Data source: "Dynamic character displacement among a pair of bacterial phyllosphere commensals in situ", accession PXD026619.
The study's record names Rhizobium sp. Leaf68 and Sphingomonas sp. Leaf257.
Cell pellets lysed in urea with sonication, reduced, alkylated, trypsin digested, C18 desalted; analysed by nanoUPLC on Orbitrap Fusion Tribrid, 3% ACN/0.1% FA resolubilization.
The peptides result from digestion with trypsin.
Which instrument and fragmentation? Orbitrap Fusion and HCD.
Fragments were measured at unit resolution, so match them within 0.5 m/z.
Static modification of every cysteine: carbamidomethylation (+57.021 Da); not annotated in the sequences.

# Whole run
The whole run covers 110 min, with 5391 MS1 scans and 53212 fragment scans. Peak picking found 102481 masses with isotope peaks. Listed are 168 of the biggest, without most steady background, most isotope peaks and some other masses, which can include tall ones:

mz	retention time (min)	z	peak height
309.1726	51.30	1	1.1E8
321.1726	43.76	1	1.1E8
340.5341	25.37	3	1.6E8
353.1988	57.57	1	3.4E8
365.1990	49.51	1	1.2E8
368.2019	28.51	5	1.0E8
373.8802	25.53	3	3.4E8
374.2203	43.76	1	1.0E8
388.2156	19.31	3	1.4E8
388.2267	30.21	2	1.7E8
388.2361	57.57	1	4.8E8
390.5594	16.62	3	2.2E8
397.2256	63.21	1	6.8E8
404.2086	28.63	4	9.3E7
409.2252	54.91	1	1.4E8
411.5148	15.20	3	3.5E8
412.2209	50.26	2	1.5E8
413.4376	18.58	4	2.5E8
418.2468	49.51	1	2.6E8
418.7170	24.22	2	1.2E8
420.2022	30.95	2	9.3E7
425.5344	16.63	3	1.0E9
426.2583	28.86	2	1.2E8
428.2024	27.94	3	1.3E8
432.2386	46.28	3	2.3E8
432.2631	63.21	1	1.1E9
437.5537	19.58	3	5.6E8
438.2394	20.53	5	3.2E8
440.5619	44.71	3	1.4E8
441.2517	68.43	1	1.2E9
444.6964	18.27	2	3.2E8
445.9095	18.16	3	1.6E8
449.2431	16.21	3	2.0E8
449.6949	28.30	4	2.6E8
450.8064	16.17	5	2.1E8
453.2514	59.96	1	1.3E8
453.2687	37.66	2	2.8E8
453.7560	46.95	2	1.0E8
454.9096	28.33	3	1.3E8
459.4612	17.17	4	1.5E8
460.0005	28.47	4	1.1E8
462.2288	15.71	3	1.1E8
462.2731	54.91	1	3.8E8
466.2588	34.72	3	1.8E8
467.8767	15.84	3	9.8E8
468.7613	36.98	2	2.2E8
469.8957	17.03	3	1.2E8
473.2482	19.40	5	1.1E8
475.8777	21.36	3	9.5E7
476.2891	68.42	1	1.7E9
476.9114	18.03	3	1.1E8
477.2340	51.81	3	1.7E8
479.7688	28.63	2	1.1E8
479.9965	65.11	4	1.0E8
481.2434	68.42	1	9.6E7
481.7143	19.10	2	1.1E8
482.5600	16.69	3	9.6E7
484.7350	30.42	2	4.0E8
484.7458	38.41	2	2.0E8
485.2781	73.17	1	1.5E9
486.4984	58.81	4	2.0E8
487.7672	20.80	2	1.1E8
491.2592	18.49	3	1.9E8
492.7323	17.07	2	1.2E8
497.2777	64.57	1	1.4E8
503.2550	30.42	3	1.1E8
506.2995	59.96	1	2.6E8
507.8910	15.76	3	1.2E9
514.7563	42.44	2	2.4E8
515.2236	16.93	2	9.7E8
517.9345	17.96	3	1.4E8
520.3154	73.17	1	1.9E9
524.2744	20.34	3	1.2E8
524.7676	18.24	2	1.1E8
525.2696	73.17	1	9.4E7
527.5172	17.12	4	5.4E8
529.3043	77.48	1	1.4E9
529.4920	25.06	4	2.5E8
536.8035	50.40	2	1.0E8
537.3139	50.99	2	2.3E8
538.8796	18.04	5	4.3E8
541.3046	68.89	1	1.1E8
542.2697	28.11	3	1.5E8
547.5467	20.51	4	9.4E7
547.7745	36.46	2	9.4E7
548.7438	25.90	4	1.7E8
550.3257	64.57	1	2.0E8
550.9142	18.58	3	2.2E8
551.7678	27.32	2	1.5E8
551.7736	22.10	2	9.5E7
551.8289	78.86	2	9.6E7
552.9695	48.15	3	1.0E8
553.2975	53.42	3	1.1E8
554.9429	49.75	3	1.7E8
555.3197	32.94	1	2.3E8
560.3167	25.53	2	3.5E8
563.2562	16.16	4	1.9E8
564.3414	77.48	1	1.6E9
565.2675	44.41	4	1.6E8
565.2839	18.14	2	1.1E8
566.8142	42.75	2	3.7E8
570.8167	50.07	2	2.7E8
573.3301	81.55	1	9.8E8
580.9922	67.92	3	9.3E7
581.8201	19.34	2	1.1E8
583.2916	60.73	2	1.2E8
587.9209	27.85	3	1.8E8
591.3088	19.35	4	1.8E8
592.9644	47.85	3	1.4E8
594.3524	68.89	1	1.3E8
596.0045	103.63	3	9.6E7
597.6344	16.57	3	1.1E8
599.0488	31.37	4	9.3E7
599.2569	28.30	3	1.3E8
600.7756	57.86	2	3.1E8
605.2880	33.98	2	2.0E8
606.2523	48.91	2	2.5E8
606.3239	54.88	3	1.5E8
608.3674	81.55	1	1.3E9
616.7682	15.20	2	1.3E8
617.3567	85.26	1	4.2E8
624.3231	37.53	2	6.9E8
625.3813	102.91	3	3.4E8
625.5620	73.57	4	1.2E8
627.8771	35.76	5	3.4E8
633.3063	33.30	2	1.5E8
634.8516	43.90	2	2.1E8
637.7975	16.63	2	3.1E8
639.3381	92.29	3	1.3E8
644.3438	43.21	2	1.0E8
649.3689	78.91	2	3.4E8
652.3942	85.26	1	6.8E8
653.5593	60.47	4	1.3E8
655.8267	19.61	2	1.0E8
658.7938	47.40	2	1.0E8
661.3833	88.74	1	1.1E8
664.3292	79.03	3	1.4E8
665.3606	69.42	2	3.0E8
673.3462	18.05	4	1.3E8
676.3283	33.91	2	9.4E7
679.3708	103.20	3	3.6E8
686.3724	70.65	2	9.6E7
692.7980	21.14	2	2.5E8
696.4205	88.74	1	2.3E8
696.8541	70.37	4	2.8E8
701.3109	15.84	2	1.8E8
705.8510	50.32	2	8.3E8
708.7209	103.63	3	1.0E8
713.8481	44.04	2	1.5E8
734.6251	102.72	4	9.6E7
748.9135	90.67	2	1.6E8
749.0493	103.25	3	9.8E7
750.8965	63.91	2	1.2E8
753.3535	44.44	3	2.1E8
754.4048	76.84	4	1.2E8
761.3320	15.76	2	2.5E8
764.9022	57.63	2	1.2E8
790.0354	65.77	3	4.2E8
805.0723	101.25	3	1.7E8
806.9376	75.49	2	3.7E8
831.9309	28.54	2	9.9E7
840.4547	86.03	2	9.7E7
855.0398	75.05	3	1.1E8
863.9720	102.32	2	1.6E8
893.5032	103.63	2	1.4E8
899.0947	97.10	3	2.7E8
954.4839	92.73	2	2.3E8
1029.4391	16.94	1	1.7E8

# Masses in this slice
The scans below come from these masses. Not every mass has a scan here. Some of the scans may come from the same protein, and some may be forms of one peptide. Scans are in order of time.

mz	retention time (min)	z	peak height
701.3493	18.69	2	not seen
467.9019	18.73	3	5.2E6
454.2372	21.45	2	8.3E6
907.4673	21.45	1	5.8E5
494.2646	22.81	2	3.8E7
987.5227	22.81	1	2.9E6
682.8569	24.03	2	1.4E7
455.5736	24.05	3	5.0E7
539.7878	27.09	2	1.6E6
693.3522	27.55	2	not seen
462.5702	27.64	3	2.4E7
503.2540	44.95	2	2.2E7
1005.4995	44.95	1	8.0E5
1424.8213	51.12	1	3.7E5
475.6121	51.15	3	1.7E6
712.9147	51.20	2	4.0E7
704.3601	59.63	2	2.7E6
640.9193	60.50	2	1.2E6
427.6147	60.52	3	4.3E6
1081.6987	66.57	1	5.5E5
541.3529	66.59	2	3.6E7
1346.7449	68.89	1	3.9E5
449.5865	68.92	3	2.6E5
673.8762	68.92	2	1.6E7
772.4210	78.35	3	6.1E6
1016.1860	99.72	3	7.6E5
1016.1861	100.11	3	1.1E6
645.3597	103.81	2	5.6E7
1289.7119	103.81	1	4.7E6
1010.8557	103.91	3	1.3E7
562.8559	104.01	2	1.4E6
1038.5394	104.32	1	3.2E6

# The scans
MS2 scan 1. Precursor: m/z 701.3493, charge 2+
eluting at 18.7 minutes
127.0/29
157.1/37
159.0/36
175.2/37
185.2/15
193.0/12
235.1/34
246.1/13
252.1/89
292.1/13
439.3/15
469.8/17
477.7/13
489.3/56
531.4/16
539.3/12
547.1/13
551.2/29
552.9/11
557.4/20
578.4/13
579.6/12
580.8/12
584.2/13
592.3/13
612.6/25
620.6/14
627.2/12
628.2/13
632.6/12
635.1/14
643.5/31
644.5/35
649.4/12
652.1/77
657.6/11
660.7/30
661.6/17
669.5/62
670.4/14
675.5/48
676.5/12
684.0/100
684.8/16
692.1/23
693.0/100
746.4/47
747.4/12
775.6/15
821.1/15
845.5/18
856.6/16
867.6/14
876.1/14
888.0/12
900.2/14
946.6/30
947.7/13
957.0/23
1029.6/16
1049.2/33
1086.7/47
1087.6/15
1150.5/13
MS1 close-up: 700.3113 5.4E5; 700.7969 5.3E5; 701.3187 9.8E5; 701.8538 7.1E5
Rank 1: NHGM[Oxidation]TVAQSTALR
Conf.: 99%
Explained peaks: 157.1 -> y1-H2O; 175.2 -> y1; 235.1 -> b2-NH3; 252.1 -> b2; 292.1 -> b3-NH3; 439.3 -> b4-NH3; 539.3 -> b5-H2O; 557.4 -> b5; 644.5 -> y12 2+; 675.5 -> y6; 676.5 -> y6 isotope; 746.4 -> y7; 747.4 -> y7 isotope; 845.5 -> y8; 946.6 -> y9; 947.7 -> y9 isotope; 1150.5 -> y11

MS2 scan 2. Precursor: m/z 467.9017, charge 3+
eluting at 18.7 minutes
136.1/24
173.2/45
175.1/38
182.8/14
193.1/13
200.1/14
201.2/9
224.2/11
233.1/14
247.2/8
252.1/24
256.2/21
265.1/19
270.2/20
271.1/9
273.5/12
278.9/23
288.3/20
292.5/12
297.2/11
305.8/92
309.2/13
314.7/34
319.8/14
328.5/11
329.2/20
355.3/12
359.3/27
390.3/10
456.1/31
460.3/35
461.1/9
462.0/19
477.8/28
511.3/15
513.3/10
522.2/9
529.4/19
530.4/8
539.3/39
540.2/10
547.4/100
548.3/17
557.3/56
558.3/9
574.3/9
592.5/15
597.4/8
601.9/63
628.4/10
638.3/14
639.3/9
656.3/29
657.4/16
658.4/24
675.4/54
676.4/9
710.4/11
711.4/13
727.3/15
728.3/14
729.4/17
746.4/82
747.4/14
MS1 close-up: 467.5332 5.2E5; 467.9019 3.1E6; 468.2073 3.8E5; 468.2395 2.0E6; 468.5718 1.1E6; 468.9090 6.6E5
Same neutral mass as scan 1, at another charge and at about the same time. The peaks in common include scan 1's b2, b5, y1, y6 and y7.
Rank 1: NHGM[Oxidation]TVAQSTALR
Conf.: 99%
Explained peaks: 175.1 -> y1; 252.1 -> b2; 288.3 -> y2; 309.2 -> b3; 359.3 -> y3; 456.1 -> b4; 460.3 -> y4; 461.1 -> y4 isotope; 522.2 -> b10 2+; 529.4 -> y5-H2O; 530.4 -> y5-H2O isotope; 539.3 -> b5-H2O; 547.4 -> y5; 548.3 -> y5 isotope; 557.3 -> b5; 558.3 -> b5 isotope; 638.3 -> b6-H2O; 656.3 -> b6; 657.4 -> b6 isotope; 675.4 -> y6; 676.4 -> y6 isotope; 727.3 -> b7; 746.4 -> y7; 747.4 -> y7 isotope

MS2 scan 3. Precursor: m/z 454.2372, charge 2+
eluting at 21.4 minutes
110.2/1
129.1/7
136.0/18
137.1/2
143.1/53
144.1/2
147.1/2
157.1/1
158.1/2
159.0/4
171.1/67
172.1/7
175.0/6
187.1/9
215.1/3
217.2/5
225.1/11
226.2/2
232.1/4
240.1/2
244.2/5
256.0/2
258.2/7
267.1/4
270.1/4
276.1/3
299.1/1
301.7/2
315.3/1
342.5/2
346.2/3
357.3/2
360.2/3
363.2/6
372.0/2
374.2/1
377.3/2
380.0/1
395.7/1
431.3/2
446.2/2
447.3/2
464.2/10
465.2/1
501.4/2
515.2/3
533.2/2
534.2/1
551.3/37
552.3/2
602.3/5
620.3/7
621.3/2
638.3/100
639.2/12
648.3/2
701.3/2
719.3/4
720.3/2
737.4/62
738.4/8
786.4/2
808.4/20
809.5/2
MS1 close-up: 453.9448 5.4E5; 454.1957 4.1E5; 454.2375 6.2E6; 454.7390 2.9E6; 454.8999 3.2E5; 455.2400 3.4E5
Rank 1: VAVSSTMGR
Conf.: 99%
Explained peaks: 143.1 -> a2; 158.1 -> y1-NH3; 171.1 -> b2; 175.0 -> y1; 215.1 -> y2-NH3; 232.1 -> y2; 270.1 -> b3; 276.1 -> y5 2+; 346.2 -> y3-NH3; 357.3 -> b4; 363.2 -> y3; 464.2 -> y4; 465.2 -> y4 isotope; 533.2 -> y5-H2O; 551.3 -> y5; 552.3 -> y5 isotope; 620.3 -> y6-H2O; 638.3 -> y6; 639.2 -> y6 isotope; 719.3 -> y7-H2O; 720.3 -> y7-H2O isotope; 737.4 -> y7; 738.4 -> y7 isotope; 808.4 -> y8; 809.5 -> y8 isotope

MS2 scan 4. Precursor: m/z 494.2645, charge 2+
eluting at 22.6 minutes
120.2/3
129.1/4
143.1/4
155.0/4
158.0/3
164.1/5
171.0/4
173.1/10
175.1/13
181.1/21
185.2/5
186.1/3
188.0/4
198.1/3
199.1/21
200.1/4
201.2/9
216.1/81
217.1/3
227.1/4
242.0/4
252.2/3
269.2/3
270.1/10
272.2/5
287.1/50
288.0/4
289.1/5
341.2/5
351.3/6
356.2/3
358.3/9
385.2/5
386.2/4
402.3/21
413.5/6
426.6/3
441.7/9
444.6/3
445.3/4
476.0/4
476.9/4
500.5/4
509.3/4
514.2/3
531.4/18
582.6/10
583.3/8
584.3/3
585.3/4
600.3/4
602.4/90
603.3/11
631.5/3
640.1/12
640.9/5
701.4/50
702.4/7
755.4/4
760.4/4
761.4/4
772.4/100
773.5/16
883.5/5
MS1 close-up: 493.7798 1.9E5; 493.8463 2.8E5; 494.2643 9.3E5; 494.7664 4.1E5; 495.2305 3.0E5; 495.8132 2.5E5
Rank 1: SQAVAELNR
Conf.: 99%
Explained peaks: 175.1 -> y1; 188.0 -> a2; 198.1 -> b2-H2O; 199.1 -> b2-NH3; 216.1 -> b2; 269.2 -> b3-H2O; 270.1 -> b3-NH3; 272.2 -> y2-NH3; 287.1 -> b3; 289.1 -> y2; 358.3 -> a4; 385.2 -> y3-NH3; 402.3 -> y3; 531.4 -> y4; 602.4 -> y5; 603.3 -> y5 isotope; 701.4 -> y6; 702.4 -> y6 isotope; 772.4 -> y7; 773.5 -> y7 isotope; 883.5 -> y8-NH3

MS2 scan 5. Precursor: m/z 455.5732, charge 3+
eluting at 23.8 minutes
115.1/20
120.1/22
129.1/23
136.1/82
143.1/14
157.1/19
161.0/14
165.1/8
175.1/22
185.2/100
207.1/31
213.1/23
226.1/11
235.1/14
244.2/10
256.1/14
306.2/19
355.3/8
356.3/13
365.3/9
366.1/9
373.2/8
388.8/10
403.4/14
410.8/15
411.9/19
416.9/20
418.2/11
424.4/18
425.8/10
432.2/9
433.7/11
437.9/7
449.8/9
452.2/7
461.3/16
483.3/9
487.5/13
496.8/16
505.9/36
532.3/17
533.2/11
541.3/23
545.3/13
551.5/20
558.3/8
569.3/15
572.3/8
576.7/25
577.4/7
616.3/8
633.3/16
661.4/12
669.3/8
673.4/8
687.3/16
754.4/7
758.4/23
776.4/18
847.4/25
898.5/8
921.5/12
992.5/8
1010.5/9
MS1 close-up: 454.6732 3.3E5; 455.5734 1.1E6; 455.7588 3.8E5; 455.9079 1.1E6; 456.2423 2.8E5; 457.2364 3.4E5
Rank 1: VLAAYADKDKEAA
Conf.: 99%
Explained peaks: 136.1 -> immonium Y; 161.0 -> y2; 185.2 -> a2; 213.1 -> b2; 256.1 -> a3; 355.3 -> b4; 388.8 -> y7 2+; 416.9 -> b8 2+; 418.2 -> y4; 424.4 -> y8 2+; 449.8 -> parent-H2O 3+; 505.9 -> y9 2+; 541.3 -> y10 2+; 576.7 -> y11 2+; 633.3 -> y12 2+; 661.4 -> y6; 776.4 -> y7; 847.4 -> y8; 992.5 -> y9-H2O; 1010.5 -> y9

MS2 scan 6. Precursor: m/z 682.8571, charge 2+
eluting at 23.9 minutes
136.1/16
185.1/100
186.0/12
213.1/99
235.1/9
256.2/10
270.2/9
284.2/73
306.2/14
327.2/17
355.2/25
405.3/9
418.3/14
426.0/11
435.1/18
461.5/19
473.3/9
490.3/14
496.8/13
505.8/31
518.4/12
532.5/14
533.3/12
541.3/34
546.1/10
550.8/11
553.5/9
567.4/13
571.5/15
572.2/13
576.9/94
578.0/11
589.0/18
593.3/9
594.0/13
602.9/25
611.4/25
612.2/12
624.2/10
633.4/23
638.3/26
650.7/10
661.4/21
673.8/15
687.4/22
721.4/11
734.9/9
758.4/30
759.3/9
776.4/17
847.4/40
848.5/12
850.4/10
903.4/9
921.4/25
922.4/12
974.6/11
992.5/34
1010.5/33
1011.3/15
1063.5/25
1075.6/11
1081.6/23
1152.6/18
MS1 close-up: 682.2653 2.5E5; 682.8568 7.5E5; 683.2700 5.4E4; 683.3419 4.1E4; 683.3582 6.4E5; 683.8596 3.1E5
The same neutral mass as scan 5, at another charge and at about the same time. Shared peaks include that scan's y6, y7, y8, y9, y9 2+, y10 2+, y11 2+ and y12 2+.
Rank 1: VLAAYADKDKEAA
Conf.: 99%
Explained peaks: 136.1 -> immonium Y; 185.1 -> a2; 213.1 -> b2; 256.2 -> a3; 284.2 -> b3; 327.2 -> a4; 355.2 -> b4; 418.3 -> y4; 490.3 -> a5; 505.8 -> y9 2+; 518.4 -> b5; 533.3 -> y5; 541.3 -> y10 2+; 576.9 -> y11 2+; 633.4 -> y12 2+; 661.4 -> y6; 673.8 -> parent-H2O 2+; 776.4 -> y7; 847.4 -> y8; 848.5 -> y8 isotope; 1010.5 -> y9; 1011.3 -> y9 isotope; 1063.5 -> y10-H2O; 1075.6 -> b10; 1081.6 -> y10; 1152.6 -> y11

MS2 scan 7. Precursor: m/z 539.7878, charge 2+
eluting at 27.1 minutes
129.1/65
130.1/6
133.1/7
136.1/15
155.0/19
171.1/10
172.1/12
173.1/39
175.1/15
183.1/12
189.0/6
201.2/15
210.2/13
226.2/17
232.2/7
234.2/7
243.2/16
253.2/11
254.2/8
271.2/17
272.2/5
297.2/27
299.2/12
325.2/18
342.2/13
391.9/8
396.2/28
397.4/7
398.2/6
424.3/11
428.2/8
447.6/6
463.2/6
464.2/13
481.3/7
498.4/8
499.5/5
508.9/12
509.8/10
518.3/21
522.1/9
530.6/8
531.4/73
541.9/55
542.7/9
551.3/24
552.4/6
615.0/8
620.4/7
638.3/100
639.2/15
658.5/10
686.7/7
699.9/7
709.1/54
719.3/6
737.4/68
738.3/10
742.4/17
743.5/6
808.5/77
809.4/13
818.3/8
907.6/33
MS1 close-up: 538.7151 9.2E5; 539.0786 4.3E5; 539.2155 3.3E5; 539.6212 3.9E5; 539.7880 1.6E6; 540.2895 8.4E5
Against scan 3, the neutral mass is about 171.10 Da heavier. Recurring here: scan 3's y1, y2, y4, y5, y6, y7 and y8. Moved by the same mass: scan 3's b2 to 342.2 (b3 here).
Rank 1: [Carbamyl]-KVAVSSTMGR
Conf.: 90%
Explained peaks: 172.1 -> b1; 175.1 -> y1; 232.2 -> y2; 243.2 -> a2; 253.2 -> b2-H2O; 271.2 -> b2; 325.2 -> b3-NH3; 342.2 -> b3; 424.3 -> b4-NH3 or b8 2+; 464.2 -> y4; 551.3 -> y5; 552.4 -> y5 isotope; 620.4 -> y6-H2O; 638.3 -> y6; 639.2 -> y6 isotope; 737.4 -> y7; 738.3 -> y7 isotope; 808.5 -> y8; 809.4 -> y8 isotope; 907.6 -> y9

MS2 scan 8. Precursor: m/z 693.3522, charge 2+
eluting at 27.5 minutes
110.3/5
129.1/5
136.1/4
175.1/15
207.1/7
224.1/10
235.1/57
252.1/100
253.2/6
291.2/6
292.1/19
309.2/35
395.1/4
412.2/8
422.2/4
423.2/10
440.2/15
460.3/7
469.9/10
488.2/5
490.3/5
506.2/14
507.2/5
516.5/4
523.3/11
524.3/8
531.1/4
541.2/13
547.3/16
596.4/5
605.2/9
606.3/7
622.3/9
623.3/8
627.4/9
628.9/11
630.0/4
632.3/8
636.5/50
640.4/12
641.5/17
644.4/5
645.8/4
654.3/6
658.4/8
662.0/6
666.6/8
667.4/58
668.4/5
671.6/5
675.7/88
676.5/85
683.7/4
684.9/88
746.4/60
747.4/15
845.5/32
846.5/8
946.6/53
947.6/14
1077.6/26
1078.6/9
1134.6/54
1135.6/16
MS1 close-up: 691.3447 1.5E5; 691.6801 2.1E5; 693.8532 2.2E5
Against scan 2, this peptide measures about 15.99 Da lighter. Shared peaks include scan 2's b2, b3, y1, y4, y5 and y7. Shifted by that mass: that scan's b4 to 440.2, b5 to 541.2, b6 to 640.4.
Rank 1: NHGMTVAQSTALR
Conf.: 99%
Explained peaks: 110.3 -> immonium H; 175.1 -> y1; 224.1 -> a2; 235.1 -> b2-NH3; 252.1 -> b2; 291.2 -> b3-H2O; 292.1 -> b3-NH3; 309.2 -> b3; 412.2 -> a4; 422.2 -> b4-H2O; 423.2 -> b4-NH3; 440.2 -> b4; 460.3 -> y4; 523.3 -> b5-H2O; 541.2 -> b5; 547.3 -> y5; 622.3 -> b6-H2O; 627.4 -> y12-H2O 2+; 636.5 -> y12 2+; 640.4 -> b6; 658.4 -> y6-NH3; 746.4 -> y7; 747.4 -> y7 isotope; 845.5 -> y8; 846.5 -> y8 isotope; 946.6 -> y9; 947.6 -> y9 isotope; 1077.6 -> y10; 1078.6 -> y10 isotope; 1134.6 -> y11; 1135.6 -> y11 isotope

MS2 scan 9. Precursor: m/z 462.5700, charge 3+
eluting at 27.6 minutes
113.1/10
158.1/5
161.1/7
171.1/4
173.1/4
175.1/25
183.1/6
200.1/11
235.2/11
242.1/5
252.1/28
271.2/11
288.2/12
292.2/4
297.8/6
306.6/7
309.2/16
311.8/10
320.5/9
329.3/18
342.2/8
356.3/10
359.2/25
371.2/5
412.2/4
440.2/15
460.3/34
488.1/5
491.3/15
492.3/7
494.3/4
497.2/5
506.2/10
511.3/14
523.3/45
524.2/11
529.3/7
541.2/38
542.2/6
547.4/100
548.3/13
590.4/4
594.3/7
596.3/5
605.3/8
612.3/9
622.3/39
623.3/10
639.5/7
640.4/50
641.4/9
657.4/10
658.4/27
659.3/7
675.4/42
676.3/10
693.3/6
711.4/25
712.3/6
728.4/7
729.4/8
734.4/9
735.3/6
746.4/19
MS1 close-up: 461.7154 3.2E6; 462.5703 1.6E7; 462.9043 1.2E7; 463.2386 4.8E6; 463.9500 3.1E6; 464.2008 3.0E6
Same neutral mass as scan 8, in a different charge state and at about the same time. The peaks in common include scan 8's b3, b4, b5, b6, y1, y4, y5 and y7.
Rank 1: NHGMTVAQSTALR
Conf.: 99%
Explained peaks: 158.1 -> y1-NH3; 175.1 -> y1; 252.1 -> b2; 271.2 -> y2-NH3 or b5 2+; 288.2 -> y2; 292.2 -> b3-NH3; 309.2 -> b3; 311.8 -> b6-H2O 2+; 329.3 -> y6-H2O 2+; 356.3 -> b7 2+; 359.2 -> y3; 440.2 -> b4; 460.3 -> y4; 523.3 -> b5-H2O; 529.3 -> y5-H2O; 541.2 -> b5; 542.2 -> b5 isotope; 547.4 -> y5; 548.3 -> y5 isotope; 622.3 -> b6-H2O; 623.3 -> b6-H2O isotope; 640.4 -> b6; 641.4 -> b6 isotope; 657.4 -> y6-H2O; 658.4 -> y6-NH3; 659.3 -> y6-NH3 isotope; 675.4 -> y6; 676.3 -> y6 isotope; 693.3 -> b7-H2O; 711.4 -> b7; 712.3 -> b7 isotope; 728.4 -> y7-H2O; 729.4 -> y7-NH3; 746.4 -> y7

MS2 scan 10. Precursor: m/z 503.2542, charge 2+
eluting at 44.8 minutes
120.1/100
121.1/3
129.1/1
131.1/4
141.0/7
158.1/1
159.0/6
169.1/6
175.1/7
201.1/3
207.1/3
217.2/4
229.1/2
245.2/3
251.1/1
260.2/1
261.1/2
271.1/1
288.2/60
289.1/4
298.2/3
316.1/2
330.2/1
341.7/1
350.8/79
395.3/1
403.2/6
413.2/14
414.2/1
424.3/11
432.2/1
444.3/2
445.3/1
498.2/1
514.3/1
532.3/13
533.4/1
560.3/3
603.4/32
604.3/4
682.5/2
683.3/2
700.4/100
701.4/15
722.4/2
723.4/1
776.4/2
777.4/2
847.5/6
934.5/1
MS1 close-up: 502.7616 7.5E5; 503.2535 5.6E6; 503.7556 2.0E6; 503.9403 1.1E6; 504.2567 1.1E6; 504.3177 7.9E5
Rank 1: ASFPAEDLR
Conf.: 99%
Explained peaks: 120.1 -> immonium F; 131.1 -> a2; 141.0 -> b2-H2O; 159.0 -> b2; 175.1 -> y1; 288.2 -> y2; 350.8 -> y6 2+; 424.3 -> y7 2+; 532.3 -> y4; 533.4 -> y4 isotope; 603.4 -> y5; 604.3 -> y5 isotope; 683.3 -> y6-NH3; 700.4 -> y6; 701.4 -> y6 isotope; 847.5 -> y7

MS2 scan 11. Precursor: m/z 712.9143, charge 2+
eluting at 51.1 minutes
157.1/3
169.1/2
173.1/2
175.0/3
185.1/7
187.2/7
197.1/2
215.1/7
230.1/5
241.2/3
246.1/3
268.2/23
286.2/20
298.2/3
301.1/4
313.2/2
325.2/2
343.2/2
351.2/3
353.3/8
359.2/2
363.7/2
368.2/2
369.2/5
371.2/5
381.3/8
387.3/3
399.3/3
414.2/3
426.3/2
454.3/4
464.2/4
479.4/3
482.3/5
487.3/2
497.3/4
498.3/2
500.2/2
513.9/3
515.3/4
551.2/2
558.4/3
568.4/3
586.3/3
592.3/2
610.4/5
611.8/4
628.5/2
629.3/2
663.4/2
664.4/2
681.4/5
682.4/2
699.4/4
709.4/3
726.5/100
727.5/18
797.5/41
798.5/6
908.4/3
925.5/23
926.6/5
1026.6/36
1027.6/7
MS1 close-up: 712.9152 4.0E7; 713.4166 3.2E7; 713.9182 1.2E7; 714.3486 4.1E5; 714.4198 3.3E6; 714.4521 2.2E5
Rank 1: LATITQAPAAQIAR
Conf.: 95%
Explained peaks: 175.0 -> y1; 185.1 -> b2; 246.1 -> y2; 268.2 -> b3-H2O; 286.2 -> b3; 359.2 -> y3; 371.2 -> a4; 381.3 -> b4-H2O; 399.3 -> b4; 482.3 -> b5-H2O; 487.3 -> y4; 513.9 -> y10 2+; 558.4 -> y5; 610.4 -> b6-H2O; 628.5 -> b6; 629.3 -> y6; 681.4 -> b7-H2O; 699.4 -> b7; 709.4 -> y7-NH3; 726.5 -> y7; 727.5 -> y7 isotope; 797.5 -> y8; 798.5 -> y8 isotope; 925.5 -> y9; 926.6 -> y9 isotope; 1026.6 -> y10; 1027.6 -> y10 isotope

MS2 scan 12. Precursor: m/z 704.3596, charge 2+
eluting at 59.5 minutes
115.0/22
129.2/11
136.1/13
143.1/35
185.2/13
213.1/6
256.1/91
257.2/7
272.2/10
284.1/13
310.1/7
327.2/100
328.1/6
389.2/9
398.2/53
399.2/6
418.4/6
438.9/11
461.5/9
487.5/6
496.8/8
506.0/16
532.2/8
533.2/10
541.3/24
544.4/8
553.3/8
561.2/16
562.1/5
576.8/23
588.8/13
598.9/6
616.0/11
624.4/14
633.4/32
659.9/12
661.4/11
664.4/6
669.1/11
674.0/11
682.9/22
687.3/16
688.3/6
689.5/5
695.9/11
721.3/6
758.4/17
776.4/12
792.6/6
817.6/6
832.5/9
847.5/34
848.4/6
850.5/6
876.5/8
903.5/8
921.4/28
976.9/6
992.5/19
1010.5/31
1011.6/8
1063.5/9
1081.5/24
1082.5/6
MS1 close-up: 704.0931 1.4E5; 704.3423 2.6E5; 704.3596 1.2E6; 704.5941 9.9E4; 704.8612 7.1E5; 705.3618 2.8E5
Against scan 6, this peptide measures about 43.01 Da heavier. The peaks in common include scan 6's y7, y8, y9, y9 2+, y10, y10 2+, y11 2+ and y12 2+. Moved by the same mass: scan 6's b2 to 256.1, b3 to 327.2, b4 to 398.2, b5 to 561.2.
Rank 1: [Carbamyl]-VLAAYADKDKEAA
Conf.: 90%
Explained peaks: 115.0 -> a1; 136.1 -> immonium Y; 143.1 -> b1; 256.1 -> b2; 310.1 -> b3-NH3; 327.2 -> b3; 398.2 -> b4; 399.2 -> b4 isotope; 496.8 -> y9-H2O 2+; 506.0 -> y9 2+; 533.2 -> y5; 541.3 -> y10 2+; 561.2 -> b5; 562.1 -> b5 isotope; 576.8 -> y11 2+; 624.4 -> b11 2+ or y12-H2O 2+; 633.4 -> y12 2+; 659.9 -> b12 2+; 661.4 -> y6; 758.4 -> y7-H2O; 776.4 -> y7; 847.5 -> y8; 848.4 -> y8 isotope; 1010.5 -> y9; 1011.6 -> y9 isotope; 1063.5 -> y10-H2O; 1081.5 -> y10; 1082.5 -> y10 isotope

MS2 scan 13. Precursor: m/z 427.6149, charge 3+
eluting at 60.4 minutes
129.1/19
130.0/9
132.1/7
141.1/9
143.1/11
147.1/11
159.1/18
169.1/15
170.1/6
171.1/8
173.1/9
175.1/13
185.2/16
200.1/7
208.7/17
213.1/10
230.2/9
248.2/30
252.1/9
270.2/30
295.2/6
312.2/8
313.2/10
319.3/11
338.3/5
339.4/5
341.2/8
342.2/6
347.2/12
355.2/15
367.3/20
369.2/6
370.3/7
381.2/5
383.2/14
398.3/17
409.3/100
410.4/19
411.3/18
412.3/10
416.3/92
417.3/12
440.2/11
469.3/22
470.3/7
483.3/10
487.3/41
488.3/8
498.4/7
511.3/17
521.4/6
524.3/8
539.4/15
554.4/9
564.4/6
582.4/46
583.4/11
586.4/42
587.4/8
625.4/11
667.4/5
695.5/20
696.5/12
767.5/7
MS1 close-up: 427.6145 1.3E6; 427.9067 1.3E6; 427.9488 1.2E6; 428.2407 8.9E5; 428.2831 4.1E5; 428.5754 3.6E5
Rank 1: AKLVGLIVAPATK
Conf.: 99%
Explained peaks: 129.1 -> y1-H2O; 147.1 -> y1; 200.1 -> b2; 208.7 -> y4 2+; 230.2 -> y2-H2O; 248.2 -> y2; 295.2 -> b3-H2O; 313.2 -> b3; 319.3 -> y3; 416.3 -> y4; 417.3 -> y4 isotope; 469.3 -> b5; 487.3 -> y5; 488.3 -> y5 isotope; 564.4 -> b6-H2O; 582.4 -> b6; 583.4 -> b6 isotope; 586.4 -> y6; 587.4 -> y6 isotope; 695.5 -> b7; 696.5 -> b7 isotope

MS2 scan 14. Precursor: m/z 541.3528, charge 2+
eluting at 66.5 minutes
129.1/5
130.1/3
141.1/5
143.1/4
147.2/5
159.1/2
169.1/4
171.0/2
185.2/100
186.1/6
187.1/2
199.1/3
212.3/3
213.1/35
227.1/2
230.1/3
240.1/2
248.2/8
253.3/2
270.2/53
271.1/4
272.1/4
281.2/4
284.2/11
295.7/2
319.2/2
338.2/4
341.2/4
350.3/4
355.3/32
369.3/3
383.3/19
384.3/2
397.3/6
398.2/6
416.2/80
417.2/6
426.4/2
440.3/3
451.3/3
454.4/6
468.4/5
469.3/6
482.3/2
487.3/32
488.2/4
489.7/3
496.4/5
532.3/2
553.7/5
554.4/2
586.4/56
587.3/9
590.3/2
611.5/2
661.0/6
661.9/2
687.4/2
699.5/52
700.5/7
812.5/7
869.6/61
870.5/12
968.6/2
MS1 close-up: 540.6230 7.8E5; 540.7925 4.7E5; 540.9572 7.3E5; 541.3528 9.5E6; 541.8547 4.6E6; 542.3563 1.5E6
Relative to scan 13, this peptide measures about 199.13 Da lighter. The peaks in common include that scan's y1, y2, y3, y4, y5 and y6. Moved by the same mass: that scan's b5 to 270.2 (b3 here), b6 to 383.3 (b4 here), b7 to 496.4 (b5 here).
Rank 1: LVGLIVAPATK
Conf.: 99%
Explained peaks: 129.1 -> y1-H2O; 147.2 -> y1; 185.2 -> a2; 213.1 -> b2; 230.1 -> y2-H2O; 248.2 -> y2; 270.2 -> b3; 319.2 -> y3; 355.3 -> a4; 383.3 -> b4; 384.3 -> b4 isotope; 416.2 -> y4; 417.2 -> y4 isotope; 468.4 -> a5; 469.3 -> y5-H2O; 487.3 -> y5; 488.2 -> y5 isotope; 496.4 -> b5; 586.4 -> y6; 587.3 -> y6 isotope; 699.5 -> y7; 700.5 -> y7 isotope; 812.5 -> y8; 869.6 -> y9; 870.5 -> y9 isotope; 968.6 -> y10

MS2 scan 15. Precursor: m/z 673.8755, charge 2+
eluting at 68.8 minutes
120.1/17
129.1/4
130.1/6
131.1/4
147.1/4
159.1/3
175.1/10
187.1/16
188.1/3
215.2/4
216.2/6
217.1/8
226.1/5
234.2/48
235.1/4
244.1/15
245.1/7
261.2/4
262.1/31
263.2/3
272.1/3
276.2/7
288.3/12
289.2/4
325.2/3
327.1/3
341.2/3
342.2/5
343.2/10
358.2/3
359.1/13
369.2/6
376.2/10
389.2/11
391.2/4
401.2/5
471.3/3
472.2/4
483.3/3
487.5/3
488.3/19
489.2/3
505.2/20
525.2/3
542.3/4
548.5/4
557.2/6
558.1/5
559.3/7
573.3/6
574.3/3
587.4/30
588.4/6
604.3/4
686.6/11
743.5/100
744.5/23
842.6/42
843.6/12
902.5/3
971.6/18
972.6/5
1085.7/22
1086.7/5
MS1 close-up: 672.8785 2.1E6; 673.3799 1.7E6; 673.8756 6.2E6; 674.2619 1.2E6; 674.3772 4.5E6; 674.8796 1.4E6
Rank 1: NFNEVGVVVITR
Conf.: 99%
Explained peaks: 120.1 -> immonium F; 175.1 -> y1; 234.2 -> a2; 244.1 -> b2-H2O; 262.1 -> b2; 276.2 -> y2; 358.2 -> b3-H2O; 359.1 -> b3-NH3; 376.2 -> b3; 389.2 -> y3; 471.3 -> y4-NH3; 488.3 -> y4 or b4-NH3; 505.2 -> b4; 587.4 -> y5; 588.4 -> y5 isotope; 604.3 -> b5; 686.6 -> y6; 743.5 -> y7; 744.5 -> y7 isotope; 842.6 -> y8; 843.6 -> y8 isotope; 971.6 -> y9; 972.6 -> y9 isotope; 1085.7 -> y10; 1086.7 -> y10 isotope

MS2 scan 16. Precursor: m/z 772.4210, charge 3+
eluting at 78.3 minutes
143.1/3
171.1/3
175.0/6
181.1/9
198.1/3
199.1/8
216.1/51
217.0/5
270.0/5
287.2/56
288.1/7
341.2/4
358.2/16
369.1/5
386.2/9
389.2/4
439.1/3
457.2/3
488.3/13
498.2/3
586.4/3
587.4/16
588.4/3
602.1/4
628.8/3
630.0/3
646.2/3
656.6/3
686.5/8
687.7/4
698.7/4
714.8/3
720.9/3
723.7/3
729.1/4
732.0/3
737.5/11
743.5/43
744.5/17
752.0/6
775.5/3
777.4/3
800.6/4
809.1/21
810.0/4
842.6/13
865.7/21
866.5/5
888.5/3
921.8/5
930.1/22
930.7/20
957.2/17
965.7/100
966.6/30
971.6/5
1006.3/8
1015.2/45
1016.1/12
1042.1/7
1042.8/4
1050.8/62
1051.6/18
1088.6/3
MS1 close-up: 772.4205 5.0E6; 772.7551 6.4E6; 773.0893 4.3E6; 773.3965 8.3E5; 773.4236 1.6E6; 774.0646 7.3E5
Relative to scan 15, the neutral mass is about 968.50 Da heavier. Shared peaks include scan 15's y1, y3, y5, y6, y7, y8 and y9.
Rank 1: SQAVAELNRNFNEVGVVVITR
Conf.: 99%
Explained peaks: 175.0 -> y1; 198.1 -> b2-H2O; 199.1 -> b2-NH3; 216.1 -> b2; 287.2 -> b3; 358.2 -> a4; 386.2 -> b4; 389.2 -> y3; 457.2 -> b5; 488.3 -> y4; 586.4 -> b6; 587.4 -> y5; 588.4 -> y5 isotope; 686.5 -> y6; 687.7 -> y6 isotope; 737.5 -> b13 2+; 743.5 -> y7; 744.5 -> y7 isotope; 752.0 -> y13 2+; 809.1 -> y14 2+; 842.6 -> y8; 865.7 -> y15 2+; 930.1 -> y16 2+; 965.7 -> y17 2+; 971.6 -> y9; 1015.2 -> y18 2+; 1050.8 -> y19 2+

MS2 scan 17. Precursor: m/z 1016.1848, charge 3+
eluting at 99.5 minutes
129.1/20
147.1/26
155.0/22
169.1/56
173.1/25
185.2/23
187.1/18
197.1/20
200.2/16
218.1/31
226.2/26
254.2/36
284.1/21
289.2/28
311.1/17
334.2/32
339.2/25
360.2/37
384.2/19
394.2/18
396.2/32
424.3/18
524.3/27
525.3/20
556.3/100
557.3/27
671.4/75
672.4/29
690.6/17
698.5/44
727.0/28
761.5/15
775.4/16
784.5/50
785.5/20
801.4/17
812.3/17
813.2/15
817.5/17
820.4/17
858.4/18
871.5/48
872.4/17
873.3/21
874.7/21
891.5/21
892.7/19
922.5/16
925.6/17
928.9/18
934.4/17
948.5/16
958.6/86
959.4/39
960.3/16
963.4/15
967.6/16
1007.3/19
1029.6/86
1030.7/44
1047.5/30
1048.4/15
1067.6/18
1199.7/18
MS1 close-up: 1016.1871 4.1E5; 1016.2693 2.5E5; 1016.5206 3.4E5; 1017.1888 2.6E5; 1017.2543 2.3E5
Rank 1: IAAQGTDYAGVADM[Oxidation]LTGPVGIASSIDPVAAAK
Conf.: 99%
Explained peaks: 129.1 -> y1-H2O; 147.1 -> y1; 185.2 -> b2; 200.2 -> y2-H2O; 218.1 -> y2; 289.2 -> y3; 360.2 -> y4; 384.2 -> b4; 424.3 -> b5-NH3; 524.3 -> b6-H2O; 556.3 -> y6; 557.3 -> y6 isotope; 671.4 -> y7; 672.4 -> y7 isotope; 698.5 -> y15 2+; 727.0 -> y16 2+; 784.5 -> y8; 785.5 -> y8 isotope; 817.5 -> b17-H2O 2+; 820.4 -> b8; 871.5 -> y9; 872.4 -> y9 isotope; 873.3 -> b9-H2O; 891.5 -> b9; 948.5 -> b10; 958.6 -> y10; 959.4 -> y10 isotope; 1029.6 -> y11; 1030.7 -> y11 isotope; 1047.5 -> b11; 1048.4 -> b11 isotope; 1199.7 -> y13

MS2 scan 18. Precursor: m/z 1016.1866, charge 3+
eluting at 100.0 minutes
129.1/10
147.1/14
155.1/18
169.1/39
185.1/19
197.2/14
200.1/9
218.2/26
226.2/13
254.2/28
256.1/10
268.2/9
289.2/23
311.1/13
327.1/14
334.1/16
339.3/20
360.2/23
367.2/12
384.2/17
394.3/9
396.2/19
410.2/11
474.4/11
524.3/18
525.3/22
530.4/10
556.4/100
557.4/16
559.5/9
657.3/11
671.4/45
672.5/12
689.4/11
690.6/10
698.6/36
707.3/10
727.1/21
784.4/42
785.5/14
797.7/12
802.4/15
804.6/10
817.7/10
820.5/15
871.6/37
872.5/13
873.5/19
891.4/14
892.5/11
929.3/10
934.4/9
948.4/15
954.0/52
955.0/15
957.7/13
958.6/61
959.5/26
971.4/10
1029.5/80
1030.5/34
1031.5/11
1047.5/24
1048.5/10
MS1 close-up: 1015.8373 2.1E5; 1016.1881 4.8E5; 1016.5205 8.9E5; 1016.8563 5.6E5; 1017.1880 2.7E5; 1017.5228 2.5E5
The same precursor as scan 17. Shared peaks include scan 17's y6, y7, y8, y9, y10, y11, y15 2+ and y16 2+.
Rank 1: IAAQGTDYAGVADM[Oxidation]LTGPVGIASSIDPVAAAK
Conf.: 99%
Explained peaks: 129.1 -> y1-H2O; 147.1 -> y1; 185.1 -> b2; 218.2 -> y2; 256.1 -> b3; 289.2 -> y3; 360.2 -> y4; 367.2 -> b4-NH3; 384.2 -> b4; 524.3 -> b6-H2O or b11 2+; 525.3 -> b6-NH3; 556.4 -> y6; 557.4 -> y6 isotope; 657.3 -> b7; 671.4 -> y7; 672.5 -> y7 isotope; 698.6 -> y15 2+; 727.1 -> y16 2+; 784.4 -> y8; 785.5 -> y8 isotope; 802.4 -> b8-H2O; 820.5 -> b8; 871.6 -> y9; 872.5 -> y9 isotope; 873.5 -> b9-H2O; 891.4 -> b9; 948.4 -> b10; 958.6 -> y10; 959.5 -> y10 isotope; 1029.5 -> y11; 1030.5 -> y11 isotope; 1047.5 -> b11; 1048.5 -> b11 isotope

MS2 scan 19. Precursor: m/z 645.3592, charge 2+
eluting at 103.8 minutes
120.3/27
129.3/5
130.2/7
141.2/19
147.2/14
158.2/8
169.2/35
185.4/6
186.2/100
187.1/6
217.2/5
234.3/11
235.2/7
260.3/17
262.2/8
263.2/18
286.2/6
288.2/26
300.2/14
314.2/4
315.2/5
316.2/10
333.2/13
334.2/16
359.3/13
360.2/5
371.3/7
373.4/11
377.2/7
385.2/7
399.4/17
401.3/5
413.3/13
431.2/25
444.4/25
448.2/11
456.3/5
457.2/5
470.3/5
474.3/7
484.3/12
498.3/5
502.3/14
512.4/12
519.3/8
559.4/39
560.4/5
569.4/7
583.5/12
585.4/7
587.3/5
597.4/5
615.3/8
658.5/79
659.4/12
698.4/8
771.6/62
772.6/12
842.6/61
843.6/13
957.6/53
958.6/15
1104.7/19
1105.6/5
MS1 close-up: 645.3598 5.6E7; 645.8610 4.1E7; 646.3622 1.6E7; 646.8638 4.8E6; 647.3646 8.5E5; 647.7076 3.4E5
Rank 1: ANFDALVDALIK
Conf.: 99%
Explained peaks: 120.3 -> immonium F; 130.2 -> y1-NH3; 147.2 -> y1; 158.2 -> a2; 169.2 -> b2-NH3; 186.2 -> b2; 260.3 -> y2; 315.2 -> b3-H2O; 316.2 -> b3-NH3; 333.2 -> b3; 373.4 -> y3; 431.2 -> b4-NH3; 444.4 -> y4; 448.2 -> b4; 470.3 -> y9-H2O 2+; 502.3 -> b5-NH3; 519.3 -> b5; 559.4 -> y5; 560.4 -> y5 isotope; 615.3 -> b6-NH3; 658.5 -> y6; 659.4 -> y6 isotope; 771.6 -> y7; 772.6 -> y7 isotope; 842.6 -> y8; 843.6 -> y8 isotope; 957.6 -> y9; 958.6 -> y9 isotope; 1104.7 -> y10; 1105.6 -> y10 isotope

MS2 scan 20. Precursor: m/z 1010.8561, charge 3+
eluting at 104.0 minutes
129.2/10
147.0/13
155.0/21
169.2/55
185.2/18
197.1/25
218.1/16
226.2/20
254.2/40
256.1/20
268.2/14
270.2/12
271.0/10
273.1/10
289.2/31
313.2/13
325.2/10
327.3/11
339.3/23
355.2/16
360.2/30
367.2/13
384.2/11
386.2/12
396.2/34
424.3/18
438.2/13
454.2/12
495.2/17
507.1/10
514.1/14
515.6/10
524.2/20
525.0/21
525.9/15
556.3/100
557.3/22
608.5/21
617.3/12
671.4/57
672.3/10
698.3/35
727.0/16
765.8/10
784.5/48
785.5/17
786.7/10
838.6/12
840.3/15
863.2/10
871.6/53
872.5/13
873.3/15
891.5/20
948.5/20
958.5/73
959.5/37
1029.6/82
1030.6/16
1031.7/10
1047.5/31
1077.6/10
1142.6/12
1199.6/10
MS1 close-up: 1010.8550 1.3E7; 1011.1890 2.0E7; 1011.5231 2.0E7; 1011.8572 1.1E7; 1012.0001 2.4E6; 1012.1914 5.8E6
Compared with scan 17, the neutral mass is about 15.99 Da lighter. Shared peaks include scan 17's y7, y8, y9, y10, y11, y13, y15 2+ and y16 2+.
Rank 1: IAAQGTDYAGVADMLTGPVGIASSIDPVAAAK
Conf.: 99%
Explained peaks: 129.2 -> y1-H2O; 147.0 -> y1; 185.2 -> b2; 218.1 -> y2; 256.1 -> b3; 289.2 -> y3; 360.2 -> y4; 367.2 -> b4-NH3; 384.2 -> b4; 556.3 -> y6; 557.3 -> y6 isotope; 671.4 -> y7; 672.3 -> y7 isotope; 698.3 -> y15 2+; 727.0 -> y16 2+; 784.5 -> y8; 785.5 -> y8 isotope; 871.6 -> y9; 872.5 -> y9 isotope; 891.5 -> b9; 948.5 -> b10; 958.5 -> y10; 959.5 -> y10 isotope; 1029.6 -> y11; 1030.6 -> y11 isotope; 1047.5 -> b11; 1142.6 -> y12; 1199.6 -> y13

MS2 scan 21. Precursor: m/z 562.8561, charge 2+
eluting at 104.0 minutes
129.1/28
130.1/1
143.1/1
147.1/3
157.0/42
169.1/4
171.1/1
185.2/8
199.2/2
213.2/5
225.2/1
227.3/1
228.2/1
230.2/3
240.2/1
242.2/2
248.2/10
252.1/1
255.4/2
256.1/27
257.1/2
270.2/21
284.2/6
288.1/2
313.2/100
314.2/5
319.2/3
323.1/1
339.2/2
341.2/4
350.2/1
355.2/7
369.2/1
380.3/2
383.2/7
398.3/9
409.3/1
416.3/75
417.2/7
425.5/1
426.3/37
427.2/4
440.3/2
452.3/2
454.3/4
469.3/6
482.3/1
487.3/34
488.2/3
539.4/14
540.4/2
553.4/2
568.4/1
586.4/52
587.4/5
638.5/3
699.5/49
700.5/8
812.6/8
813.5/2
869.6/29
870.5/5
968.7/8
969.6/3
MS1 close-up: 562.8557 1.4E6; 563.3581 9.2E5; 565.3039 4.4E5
Against scan 14, the neutral mass is about 43.01 Da heavier. Recurring here: scan 14's y3, y4, y5, y6, y7, y8, y9 and y10. Moved by the same mass: that scan's b2 to 256.1, b3 to 313.2, b4 to 426.3, b5 to 539.4.
Rank 1: [Carbamyl]-LVGLIVAPATK
Conf.: 90%
Explained peaks: 129.1 -> a1 or y1-H2O; 147.1 -> y1; 157.0 -> b1; 230.2 -> y2-H2O; 248.2 -> y2; 256.1 -> b2; 313.2 -> b3; 319.2 -> y3; 341.2 -> y7-H2O 2+; 398.3 -> a4 or y4-H2O; 416.3 -> y4; 417.2 -> y4 isotope; 426.3 -> b4; 427.2 -> b4 isotope; 469.3 -> y5-H2O; 487.3 -> y5; 488.2 -> y5 isotope; 539.4 -> b5; 540.4 -> b5 isotope; 586.4 -> y6; 587.4 -> y6 isotope; 638.5 -> b6; 699.5 -> y7; 700.5 -> y7 isotope; 812.6 -> y8; 813.5 -> y8 isotope; 869.6 -> y9; 870.5 -> y9 isotope; 968.7 -> y10; 969.6 -> y10 isotope

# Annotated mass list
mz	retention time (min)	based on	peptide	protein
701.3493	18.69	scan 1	NHGM[Oxidation]TVAQSTALR	rplJ
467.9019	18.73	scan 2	NHGM[Oxidation]TVAQSTALR	rplJ
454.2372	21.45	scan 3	VAVSSTMGR	rplA
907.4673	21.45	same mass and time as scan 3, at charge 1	VAVSSTMGR	rplA
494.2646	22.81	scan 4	SQAVAELNR	rplJ
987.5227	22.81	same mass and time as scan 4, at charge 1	SQAVAELNR	rplJ
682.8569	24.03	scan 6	VLAAYADKDKEAA	rplJ
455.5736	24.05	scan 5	VLAAYADKDKEAA	rplJ
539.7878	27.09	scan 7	[Carbamyl]-KVAVSSTMGR	rplA
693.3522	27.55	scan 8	NHGMTVAQSTALR	rplJ
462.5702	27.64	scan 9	NHGMTVAQSTALR	rplJ
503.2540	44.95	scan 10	ASFPAEDLR	rplA
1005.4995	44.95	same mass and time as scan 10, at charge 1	ASFPAEDLR	rplA
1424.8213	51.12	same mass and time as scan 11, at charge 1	LATITQAPAAQIAR	rplJ
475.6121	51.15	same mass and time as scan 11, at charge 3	LATITQAPAAQIAR	rplJ
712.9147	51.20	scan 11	LATITQAPAAQIAR	rplJ
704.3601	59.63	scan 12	[Carbamyl]-VLAAYADKDKEAA	rplJ
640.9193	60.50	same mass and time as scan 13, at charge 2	AKLVGLIVAPATK	rplJ
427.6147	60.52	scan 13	AKLVGLIVAPATK	rplJ
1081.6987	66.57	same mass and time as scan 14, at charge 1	LVGLIVAPATK	rplJ
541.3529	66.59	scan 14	LVGLIVAPATK	rplJ
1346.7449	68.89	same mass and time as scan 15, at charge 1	NFNEVGVVVITR	rplJ
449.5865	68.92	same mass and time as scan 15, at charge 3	NFNEVGVVVITR	rplJ
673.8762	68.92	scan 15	NFNEVGVVVITR	rplJ
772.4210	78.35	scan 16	SQAVAELNRNFNEVGVVVITR	rplJ
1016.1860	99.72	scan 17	IAAQGTDYAGVADM[Oxidation]LTGPVGIASSIDPVAAAK	rplJ
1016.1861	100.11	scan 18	IAAQGTDYAGVADM[Oxidation]LTGPVGIASSIDPVAAAK	rplJ
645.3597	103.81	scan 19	ANFDALVDALIK	rplA
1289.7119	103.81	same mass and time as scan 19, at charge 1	ANFDALVDALIK	rplA
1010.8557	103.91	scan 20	IAAQGTDYAGVADMLTGPVGIASSIDPVAAAK	rplJ
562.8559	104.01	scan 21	[Carbamyl]-LVGLIVAPATK	rplJ
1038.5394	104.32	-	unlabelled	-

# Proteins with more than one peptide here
- Scans 1, 2, 4, 5, 6, 8, 9, 11, 12, 13, 14, 15, 16, 17, 18, 20 and 21: 9 peptides of Large ribosomal subunit protein uL10 (rplJ, A0A147J6J5, Sphingomonas sanguinis). These scans cover residues 7-40, 60-91 and 134-173 of its 173 residues.
- Scans 3, 7, 10 and 19: 4 peptides of Large ribosomal subunit protein uL1 (rplA, A0ABU5LRZ9, Sphingomonas sanguinis). These scans cover residues 176-196 and 209-218 of its 230 residues.